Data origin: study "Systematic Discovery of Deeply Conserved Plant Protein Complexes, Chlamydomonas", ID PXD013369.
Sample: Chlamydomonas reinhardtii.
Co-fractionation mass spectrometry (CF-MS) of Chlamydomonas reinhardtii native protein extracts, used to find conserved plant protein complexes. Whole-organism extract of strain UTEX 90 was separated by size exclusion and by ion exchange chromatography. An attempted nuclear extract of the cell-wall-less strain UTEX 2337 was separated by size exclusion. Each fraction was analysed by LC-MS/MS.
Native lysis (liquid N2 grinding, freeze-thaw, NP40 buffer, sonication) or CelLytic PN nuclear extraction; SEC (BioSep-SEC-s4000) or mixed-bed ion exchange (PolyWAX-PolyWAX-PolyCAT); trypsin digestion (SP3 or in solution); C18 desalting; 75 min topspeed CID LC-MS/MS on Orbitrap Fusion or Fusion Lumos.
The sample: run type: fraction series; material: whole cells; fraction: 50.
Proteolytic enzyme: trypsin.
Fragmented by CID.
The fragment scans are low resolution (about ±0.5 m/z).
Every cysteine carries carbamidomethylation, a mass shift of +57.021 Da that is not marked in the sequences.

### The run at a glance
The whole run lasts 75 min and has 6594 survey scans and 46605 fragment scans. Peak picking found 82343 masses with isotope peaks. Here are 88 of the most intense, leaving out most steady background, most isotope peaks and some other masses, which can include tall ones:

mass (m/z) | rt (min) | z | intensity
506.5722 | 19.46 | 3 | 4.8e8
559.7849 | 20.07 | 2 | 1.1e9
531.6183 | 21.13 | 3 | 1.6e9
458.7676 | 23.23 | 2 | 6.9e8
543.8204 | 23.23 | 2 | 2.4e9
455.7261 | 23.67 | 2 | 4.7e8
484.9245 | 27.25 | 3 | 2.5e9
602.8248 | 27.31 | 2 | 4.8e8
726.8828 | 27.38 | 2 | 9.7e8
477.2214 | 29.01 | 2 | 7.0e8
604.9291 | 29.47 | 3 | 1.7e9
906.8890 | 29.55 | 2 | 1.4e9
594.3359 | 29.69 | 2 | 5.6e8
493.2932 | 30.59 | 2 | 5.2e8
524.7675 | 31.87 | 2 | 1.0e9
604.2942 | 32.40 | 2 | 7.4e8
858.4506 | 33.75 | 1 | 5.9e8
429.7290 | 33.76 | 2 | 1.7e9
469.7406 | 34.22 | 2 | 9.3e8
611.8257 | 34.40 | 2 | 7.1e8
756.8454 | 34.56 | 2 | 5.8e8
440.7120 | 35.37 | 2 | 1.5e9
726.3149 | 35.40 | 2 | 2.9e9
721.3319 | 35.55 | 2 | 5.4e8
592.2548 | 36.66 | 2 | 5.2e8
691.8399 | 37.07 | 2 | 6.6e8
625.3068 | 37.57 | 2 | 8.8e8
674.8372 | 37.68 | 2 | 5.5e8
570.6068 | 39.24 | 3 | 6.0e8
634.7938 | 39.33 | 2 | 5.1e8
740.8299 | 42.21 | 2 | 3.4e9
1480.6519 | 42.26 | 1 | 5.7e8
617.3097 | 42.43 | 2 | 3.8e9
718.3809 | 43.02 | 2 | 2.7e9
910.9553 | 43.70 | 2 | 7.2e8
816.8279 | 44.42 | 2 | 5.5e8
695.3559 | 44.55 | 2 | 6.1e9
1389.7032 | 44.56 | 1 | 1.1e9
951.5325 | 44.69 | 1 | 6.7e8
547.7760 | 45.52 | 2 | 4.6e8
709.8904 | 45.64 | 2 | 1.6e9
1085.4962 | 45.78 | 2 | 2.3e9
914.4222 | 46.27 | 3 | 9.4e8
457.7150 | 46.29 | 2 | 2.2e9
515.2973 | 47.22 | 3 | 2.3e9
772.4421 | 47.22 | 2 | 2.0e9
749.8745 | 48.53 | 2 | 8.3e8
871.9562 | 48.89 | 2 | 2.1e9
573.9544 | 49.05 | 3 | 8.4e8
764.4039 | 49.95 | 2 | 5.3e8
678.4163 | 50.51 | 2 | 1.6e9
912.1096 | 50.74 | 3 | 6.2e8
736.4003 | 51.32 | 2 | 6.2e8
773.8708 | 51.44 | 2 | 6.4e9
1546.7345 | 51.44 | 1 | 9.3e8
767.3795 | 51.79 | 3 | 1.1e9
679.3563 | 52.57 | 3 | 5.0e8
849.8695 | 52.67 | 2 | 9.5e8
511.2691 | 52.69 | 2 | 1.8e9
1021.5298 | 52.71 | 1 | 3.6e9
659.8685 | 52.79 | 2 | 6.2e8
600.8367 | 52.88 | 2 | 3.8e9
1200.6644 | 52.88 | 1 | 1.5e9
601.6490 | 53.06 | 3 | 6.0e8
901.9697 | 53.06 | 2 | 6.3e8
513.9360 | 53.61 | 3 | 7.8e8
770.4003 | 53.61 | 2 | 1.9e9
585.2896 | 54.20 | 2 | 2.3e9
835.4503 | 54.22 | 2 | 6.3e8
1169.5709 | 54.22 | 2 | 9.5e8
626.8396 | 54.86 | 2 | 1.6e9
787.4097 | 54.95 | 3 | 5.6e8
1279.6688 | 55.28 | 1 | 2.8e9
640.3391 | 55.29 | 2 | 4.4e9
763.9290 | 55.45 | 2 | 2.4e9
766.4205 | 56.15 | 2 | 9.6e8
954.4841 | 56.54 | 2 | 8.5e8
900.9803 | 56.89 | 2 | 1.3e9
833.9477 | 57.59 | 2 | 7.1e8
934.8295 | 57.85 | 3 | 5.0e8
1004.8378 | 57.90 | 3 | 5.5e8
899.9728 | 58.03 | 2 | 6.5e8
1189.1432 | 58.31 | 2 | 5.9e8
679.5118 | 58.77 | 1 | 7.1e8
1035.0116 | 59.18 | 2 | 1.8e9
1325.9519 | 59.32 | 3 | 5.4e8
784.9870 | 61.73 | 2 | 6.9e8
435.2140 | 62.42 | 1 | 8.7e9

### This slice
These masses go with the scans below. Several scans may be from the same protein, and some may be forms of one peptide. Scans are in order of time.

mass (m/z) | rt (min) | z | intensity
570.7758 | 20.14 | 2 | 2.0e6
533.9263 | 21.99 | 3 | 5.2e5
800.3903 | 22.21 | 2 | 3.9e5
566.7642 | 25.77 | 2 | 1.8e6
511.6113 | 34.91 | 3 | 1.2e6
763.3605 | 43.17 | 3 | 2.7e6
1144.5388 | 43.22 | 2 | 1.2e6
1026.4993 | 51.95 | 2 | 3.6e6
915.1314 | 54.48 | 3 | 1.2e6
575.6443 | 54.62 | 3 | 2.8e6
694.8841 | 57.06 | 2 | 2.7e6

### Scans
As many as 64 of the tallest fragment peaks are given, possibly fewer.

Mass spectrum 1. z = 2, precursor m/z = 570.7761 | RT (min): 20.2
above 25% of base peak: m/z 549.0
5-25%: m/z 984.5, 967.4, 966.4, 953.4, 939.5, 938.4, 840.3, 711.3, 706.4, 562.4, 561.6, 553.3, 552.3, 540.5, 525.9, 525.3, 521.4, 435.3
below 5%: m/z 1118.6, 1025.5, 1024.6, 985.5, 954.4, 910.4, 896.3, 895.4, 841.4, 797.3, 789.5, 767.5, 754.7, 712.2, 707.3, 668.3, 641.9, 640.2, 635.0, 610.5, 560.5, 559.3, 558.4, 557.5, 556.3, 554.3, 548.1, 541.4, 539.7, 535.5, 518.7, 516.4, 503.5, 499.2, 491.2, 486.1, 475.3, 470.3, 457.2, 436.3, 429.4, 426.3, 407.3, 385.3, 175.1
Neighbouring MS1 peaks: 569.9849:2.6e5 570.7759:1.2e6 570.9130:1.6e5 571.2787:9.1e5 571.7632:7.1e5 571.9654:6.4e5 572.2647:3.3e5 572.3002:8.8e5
Best match: ADKNYNPYR
Confidence: possible, 50%
Lower-ranked matches: n/a
Source protein: MHD domain-containing protein (CHLRE_02g146600v5, A0A2K3E3P6), if the peptide is right
What each peak is: 175.1: y1, 435.3: y3, 436.3: y3+i, 561.6: precursor-H2O(2+), 706.4: b6, 707.3: b6+i, 938.4: a8, 966.4: b8, 967.4: b8+i

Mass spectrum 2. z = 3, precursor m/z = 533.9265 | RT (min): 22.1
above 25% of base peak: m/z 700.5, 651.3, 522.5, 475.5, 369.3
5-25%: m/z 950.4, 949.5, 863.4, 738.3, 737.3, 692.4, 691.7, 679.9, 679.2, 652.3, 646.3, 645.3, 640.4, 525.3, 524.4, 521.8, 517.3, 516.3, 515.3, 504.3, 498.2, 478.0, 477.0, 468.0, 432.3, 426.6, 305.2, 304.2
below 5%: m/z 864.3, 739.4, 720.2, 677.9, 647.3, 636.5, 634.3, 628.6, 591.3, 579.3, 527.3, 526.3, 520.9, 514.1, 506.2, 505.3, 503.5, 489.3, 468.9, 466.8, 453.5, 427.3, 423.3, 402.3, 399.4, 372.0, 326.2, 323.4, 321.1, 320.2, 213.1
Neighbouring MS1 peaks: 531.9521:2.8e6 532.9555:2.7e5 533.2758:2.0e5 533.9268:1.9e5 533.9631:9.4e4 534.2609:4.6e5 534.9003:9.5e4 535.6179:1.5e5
Best match: LHATVEPDPNSEYK
Confidence: confident, 99%
Lower-ranked matches: n/a
Source protein: MHD domain-containing protein (CHLRE_02g146600v5, A0A2K3E3P6)
What each peak is: 304.2: b3-H2O, 305.2: b3-NH3, 326.2: b6(2+), 369.3: y6(2+), 432.3: b8(2+), 475.5: y8(2+), 504.3: b5-H2O, 505.3: b5-H2O+i, 522.5: b5, 651.3: b6, 652.3: b6+i, 737.3: y6, 738.3: y6+i, 863.4: b8, 864.3: b8+i, 949.5: y8, 950.4: y8+i

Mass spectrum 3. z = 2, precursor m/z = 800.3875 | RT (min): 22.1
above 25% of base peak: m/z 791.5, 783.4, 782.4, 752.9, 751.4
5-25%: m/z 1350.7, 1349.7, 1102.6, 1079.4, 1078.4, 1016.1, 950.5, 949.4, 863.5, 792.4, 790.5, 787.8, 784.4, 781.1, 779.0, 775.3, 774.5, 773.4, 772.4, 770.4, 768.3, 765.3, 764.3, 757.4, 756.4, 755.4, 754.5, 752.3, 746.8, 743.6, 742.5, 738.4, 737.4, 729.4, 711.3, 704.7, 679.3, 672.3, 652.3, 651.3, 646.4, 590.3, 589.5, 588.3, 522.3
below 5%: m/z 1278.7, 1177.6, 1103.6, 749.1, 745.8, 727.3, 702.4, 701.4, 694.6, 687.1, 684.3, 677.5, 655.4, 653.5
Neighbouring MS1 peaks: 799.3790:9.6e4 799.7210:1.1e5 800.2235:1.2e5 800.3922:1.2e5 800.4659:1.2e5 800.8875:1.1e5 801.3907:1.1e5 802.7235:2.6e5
Same neutral mass as scan 2, in a different charge state and at about the same time. Shared peaks include scan 2's b5, b6, b8, y6 and y8.
Best match: LHATVEPDPNSEYK
Confidence: confident, 99%
Lower-ranked matches: n/a
Source protein: MHD domain-containing protein (CHLRE_02g146600v5, A0A2K3E3P6)
What each peak is: 522.3: b5, 589.5: y10(2+), 651.3: b6, 652.3: b6+i, 737.4: y6, 738.4: y6+i, 791.5: precursor-H2O(2+), 863.5: b8, 949.4: y8, 950.5: y8+i, 1078.4: y9, 1079.4: y9+i, 1177.6: y10, 1278.7: y11, 1349.7: y12, 1350.7: y12+i

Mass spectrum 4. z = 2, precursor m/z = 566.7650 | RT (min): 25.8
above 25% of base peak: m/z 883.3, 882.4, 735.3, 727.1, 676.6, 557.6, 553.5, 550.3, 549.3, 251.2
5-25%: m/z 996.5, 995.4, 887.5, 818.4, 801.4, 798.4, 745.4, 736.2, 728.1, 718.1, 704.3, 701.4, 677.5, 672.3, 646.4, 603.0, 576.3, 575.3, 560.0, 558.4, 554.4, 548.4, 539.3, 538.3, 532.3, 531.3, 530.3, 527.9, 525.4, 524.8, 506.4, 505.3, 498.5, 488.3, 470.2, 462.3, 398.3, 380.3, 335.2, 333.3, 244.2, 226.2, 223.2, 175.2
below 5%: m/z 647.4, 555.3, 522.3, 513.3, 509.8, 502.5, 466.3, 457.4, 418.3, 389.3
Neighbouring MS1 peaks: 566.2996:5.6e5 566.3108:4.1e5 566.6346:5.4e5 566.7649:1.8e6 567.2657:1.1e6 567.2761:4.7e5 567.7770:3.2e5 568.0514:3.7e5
Best match: HLFGDVECR
Confidence: probable, 95%
Lower-ranked matches: n/a
Source protein: phenylalanine--tRNA ligase (CHLRE_02g079600v5, A0A2K3E0H7)
What each peak is: 175.2: y1, 223.2: a2, 251.2: b2, 335.2: y2 or b6(2+), 380.3: b3-H2O, 398.3: b3, 498.5: y8(2+), 557.6: precursor-H2O(2+), 735.3: y6, 736.2: y6+i, 798.4: b7, 882.4: y7, 883.3: y7+i, 995.4: y8, 996.5: y8+i

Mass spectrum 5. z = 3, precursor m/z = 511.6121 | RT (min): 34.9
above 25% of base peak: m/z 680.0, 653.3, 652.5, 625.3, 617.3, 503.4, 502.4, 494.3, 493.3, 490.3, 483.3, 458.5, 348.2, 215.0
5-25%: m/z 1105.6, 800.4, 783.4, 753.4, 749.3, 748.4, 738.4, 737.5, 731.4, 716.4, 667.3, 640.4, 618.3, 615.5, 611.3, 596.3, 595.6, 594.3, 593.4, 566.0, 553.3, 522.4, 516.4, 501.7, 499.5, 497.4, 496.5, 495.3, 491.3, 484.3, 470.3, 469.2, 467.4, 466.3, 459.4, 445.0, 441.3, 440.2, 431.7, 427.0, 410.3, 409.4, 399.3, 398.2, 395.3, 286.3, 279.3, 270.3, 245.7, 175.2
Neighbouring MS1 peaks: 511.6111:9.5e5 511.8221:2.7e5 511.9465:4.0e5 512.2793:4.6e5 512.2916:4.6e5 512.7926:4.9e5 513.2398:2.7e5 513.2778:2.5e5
Best match: RRDEIFVDVVER
Confidence: confident, 99%
Lower-ranked matches: n/a
Source protein: MHD domain-containing protein (CHLRE_02g146600v5, A0A2K3E3P6)
What each peak is: 175.2: y1, 279.3: b4(2+), 409.4: b6(2+), 458.5: b7(2+), 502.4: y4, 503.4: y4+i, 516.4: b8(2+), 553.3: y9(2+), 566.0: b9(2+), 611.3: y10(2+), 615.5: b10(2+), 617.3: y5, 618.3: y5+i, 680.0: b11(2+), 716.4: y6, 1105.6: y9

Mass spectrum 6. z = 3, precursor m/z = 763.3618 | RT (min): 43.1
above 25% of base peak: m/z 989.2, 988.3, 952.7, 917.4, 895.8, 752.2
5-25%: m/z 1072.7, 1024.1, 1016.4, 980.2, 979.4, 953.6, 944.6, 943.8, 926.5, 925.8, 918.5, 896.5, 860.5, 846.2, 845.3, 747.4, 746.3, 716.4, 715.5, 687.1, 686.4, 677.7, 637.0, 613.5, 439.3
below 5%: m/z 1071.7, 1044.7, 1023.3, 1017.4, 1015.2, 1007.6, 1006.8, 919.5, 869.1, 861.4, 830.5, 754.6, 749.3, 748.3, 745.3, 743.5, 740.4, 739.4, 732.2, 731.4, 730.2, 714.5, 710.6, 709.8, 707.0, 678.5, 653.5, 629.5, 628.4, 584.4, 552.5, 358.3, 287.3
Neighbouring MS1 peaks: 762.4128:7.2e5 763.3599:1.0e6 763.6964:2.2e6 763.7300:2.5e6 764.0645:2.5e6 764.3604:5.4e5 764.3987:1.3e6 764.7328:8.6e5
Best match: REDVITGSADNNVSDYIYEK
Confidence: confident, 99%
Lower-ranked matches: n/a
Source protein: phenylalanine--tRNA ligase (CHLRE_02g079600v5, A0A2K3E0H7)
What each peak is: 439.3: y3, 552.5: y4, 613.5: b5, 637.0: b12(2+), 686.4: b13(2+) or a6, 714.5: b6, 715.5: y5, 830.5: y6, 869.1: b16(2+), 917.4: y7, 918.5: y7+i, 1016.4: y8, 1017.4: y8+i

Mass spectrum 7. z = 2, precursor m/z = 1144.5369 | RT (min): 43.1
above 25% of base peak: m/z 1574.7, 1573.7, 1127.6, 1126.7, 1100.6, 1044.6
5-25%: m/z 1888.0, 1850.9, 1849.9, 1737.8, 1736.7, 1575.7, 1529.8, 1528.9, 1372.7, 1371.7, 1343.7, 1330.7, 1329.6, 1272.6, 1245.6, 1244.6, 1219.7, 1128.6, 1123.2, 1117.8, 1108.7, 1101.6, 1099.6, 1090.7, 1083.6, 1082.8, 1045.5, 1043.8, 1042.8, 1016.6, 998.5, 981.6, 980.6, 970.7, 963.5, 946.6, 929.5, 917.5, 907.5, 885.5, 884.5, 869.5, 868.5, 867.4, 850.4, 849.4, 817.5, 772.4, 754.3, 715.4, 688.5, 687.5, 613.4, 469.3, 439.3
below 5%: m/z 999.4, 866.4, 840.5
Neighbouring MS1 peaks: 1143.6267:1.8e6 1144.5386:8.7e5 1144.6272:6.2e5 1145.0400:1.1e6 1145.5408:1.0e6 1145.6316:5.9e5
Same neutral mass as scan 6, in a different charge state and at about the same time. Shared peaks include scan 6's b5, y3, y5, y7 and y8.
Best match: REDVITGSADNNVSDYIYEK
Confidence: confident, 99%
Lower-ranked matches: n/a
Source protein: phenylalanine--tRNA ligase (CHLRE_02g079600v5, A0A2K3E0H7)
What each peak is: 439.3: y3, 613.4: b5, 715.4: y5, 754.3: b7-NH3, 840.5: b8-H2O, 917.5: y7, 929.5: b9, 998.5: y8-H2O, 1016.6: y8, 1044.6: b10, 1045.5: b10+i, 1244.6: y10, 1245.6: y10+i, 1272.6: b12, 1343.7: a13, 1371.7: b13, 1372.7: b13+i, 1573.7: b15, 1574.7: y14, 1575.7: y14+i, 1736.7: b16, 1737.8: b16+i, 1849.9: b17, 1850.9: b17+i, 1888.0: y17

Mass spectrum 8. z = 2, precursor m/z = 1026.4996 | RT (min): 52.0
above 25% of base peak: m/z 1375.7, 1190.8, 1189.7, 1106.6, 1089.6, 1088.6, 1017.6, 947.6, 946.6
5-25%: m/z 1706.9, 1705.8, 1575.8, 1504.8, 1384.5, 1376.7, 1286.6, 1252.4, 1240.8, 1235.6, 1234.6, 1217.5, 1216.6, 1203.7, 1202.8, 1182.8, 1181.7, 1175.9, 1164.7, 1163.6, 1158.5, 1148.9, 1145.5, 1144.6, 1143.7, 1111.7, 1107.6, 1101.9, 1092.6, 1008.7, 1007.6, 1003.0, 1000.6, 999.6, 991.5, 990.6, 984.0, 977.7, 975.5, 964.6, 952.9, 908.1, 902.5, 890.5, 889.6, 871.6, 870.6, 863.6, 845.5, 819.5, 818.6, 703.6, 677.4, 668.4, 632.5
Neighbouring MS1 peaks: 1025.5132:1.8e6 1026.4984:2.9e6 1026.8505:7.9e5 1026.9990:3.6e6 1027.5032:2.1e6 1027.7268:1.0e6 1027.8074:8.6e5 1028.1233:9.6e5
Best match: VFTEAEWTAAGADATALAEK
Confidence: confident, 99%
Lower-ranked matches: n/a
Source protein: phenylalanine--tRNA ligase (CHLRE_02g079600v5, A0A2K3E0H7)
What each peak is: 632.5: y6, 677.4: b6, 703.6: y7, 818.6: y8, 819.5: y8+i, 845.5: b7-H2O, 863.6: b7, 889.6: y9, 890.5: y9+i, 946.6: y10, 947.6: y10+i, 964.6: b8, 999.6: y11-H2O, 1007.6: a9, 1088.6: y12, 1089.6: y12+i, 1106.6: b10, 1107.6: b10+i, 1145.5: b11-H2O, 1163.6: b11, 1164.7: b11+i, 1189.7: y13, 1190.8: y13+i, 1216.6: b12-H2O, 1217.5: b12-H2O+i, 1234.6: b12, 1235.6: b12+i, 1375.7: y14, 1376.7: y14+i, 1504.8: y15, 1575.8: y16, 1705.8: b17, 1706.9: b17+i

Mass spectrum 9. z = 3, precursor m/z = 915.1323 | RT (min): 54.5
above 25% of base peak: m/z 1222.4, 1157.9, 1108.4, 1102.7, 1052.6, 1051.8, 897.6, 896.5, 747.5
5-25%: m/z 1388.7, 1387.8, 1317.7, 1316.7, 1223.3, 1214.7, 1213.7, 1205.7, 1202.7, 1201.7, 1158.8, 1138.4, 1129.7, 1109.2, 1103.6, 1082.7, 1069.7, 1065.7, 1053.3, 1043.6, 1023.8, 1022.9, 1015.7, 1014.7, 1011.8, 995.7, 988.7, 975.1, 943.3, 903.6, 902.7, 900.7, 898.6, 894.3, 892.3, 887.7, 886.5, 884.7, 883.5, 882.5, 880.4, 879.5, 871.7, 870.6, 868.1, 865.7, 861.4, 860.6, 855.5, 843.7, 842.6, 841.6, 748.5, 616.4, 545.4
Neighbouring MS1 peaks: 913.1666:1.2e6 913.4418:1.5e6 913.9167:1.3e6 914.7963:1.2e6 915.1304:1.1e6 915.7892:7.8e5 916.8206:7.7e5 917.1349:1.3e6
Best match: WLEVLGCGVMEQVILDGNYKPGHK selected as M+1
Confidence: probable, 85%
Lower-ranked matches: n/a
Source protein: phenylalanine--tRNA ligase (CHLRE_02g079600v5, A0A2K3E0H7)
What each peak is: 882.5: y8-H2O, 900.7: y8, 943.3: y17(2+), 1022.9: y18(2+), 1051.8: y19(2+), 1108.4: y20(2+), 1157.9: y21(2+), 1201.7: b21(2+), 1222.4: y22(2+)

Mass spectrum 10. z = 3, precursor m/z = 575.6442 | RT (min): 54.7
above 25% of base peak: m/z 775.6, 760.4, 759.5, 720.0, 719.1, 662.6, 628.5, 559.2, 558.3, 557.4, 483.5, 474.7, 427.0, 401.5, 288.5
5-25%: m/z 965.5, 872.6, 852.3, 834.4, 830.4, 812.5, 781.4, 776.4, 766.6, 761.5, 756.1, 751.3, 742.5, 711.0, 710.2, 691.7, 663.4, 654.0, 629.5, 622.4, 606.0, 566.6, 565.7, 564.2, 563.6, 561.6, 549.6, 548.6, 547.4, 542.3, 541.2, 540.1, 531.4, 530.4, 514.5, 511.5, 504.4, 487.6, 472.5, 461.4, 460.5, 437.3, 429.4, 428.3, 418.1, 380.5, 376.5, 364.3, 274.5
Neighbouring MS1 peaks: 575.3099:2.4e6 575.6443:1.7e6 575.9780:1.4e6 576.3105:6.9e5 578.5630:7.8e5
Best match: not identified

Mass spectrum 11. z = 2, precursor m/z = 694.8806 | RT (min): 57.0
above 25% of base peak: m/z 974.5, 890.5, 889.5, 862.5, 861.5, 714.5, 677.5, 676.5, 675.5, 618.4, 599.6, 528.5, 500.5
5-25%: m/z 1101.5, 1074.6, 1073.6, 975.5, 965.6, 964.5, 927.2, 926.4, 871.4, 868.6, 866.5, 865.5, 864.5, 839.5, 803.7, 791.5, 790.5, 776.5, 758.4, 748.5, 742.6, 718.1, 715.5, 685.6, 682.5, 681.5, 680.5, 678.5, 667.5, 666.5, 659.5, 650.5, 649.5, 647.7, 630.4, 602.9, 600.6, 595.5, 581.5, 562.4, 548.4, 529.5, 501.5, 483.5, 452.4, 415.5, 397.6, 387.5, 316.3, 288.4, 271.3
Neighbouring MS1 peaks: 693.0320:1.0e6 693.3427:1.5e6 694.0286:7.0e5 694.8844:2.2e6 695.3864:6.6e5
Best match: LAMVLFDVPDIR
Confidence: probable, 90%
Lower-ranked matches: n/a
Source protein: phenylalanine--tRNA ligase (CHLRE_02g079600v5, A0A2K3E0H7)
What each peak is: 271.3: y2-NH3, 288.4: y2 or a3, 316.3: b3, 387.5: a4, 415.5: b4, 483.5: y4-NH3, 500.5: y4, 501.5: y4+i, 528.5: b5, 529.5: b5+i, 581.5: y5-H2O, 599.6: y5, 600.6: y5+i, 602.9: y10(2+), 675.5: b6, 714.5: y6, 715.5: y6+i, 790.5: b7, 791.5: b7+i, 861.5: y7, 862.5: y7+i, 889.5: b8, 890.5: b8+i, 974.5: y8, 975.5: y8+i, 1073.6: y9, 1074.6: y9+i, 1101.5: b10

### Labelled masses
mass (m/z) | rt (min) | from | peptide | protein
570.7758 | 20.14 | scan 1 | ADKNYNPYR (uncertain) | MHD domain-containing protein (A0A2K3E3P6), if the peptide is right
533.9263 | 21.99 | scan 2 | LHATVEPDPNSEYK | MHD domain-containing protein (A0A2K3E3P6)
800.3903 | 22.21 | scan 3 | LHATVEPDPNSEYK | MHD domain-containing protein (A0A2K3E3P6)
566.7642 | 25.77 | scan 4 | HLFGDVECR | phenylalanine--tRNA ligase (A0A2K3E0H7)
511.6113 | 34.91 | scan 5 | RRDEIFVDVVER | MHD domain-containing protein (A0A2K3E3P6)
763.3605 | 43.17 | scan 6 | REDVITGSADNNVSDYIYEK | phenylalanine--tRNA ligase (A0A2K3E0H7)
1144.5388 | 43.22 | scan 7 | REDVITGSADNNVSDYIYEK | phenylalanine--tRNA ligase (A0A2K3E0H7)
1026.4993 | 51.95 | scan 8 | VFTEAEWTAAGADATALAEK | phenylalanine--tRNA ligase (A0A2K3E0H7)
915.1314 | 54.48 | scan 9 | WLEVLGCGVMEQVILDGNYKPGHK selected as M+1 | phenylalanine--tRNA ligase (A0A2K3E0H7)
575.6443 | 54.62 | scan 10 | unlabelled | -
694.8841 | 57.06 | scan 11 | LAMVLFDVPDIR | phenylalanine--tRNA ligase (A0A2K3E0H7)

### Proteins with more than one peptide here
- Scans 2, 3 and 5: 2 peptides of MHD domain-containing protein (CHLRE_02g146600v5, A0A2K3E3P6). These scans cover residues 176-187 and 303-316 of its 486 residues. Scan 1 may belong here too.
- Scans 4, 6, 7, 8, 9 and 11: 5 peptides of phenylalanine--tRNA ligase (CHLRE_02g079600v5, A0A2K3E0H7). These scans cover residues 70-89, 210-229, 241-249, 272-295 and 306-317 of its 434 residues.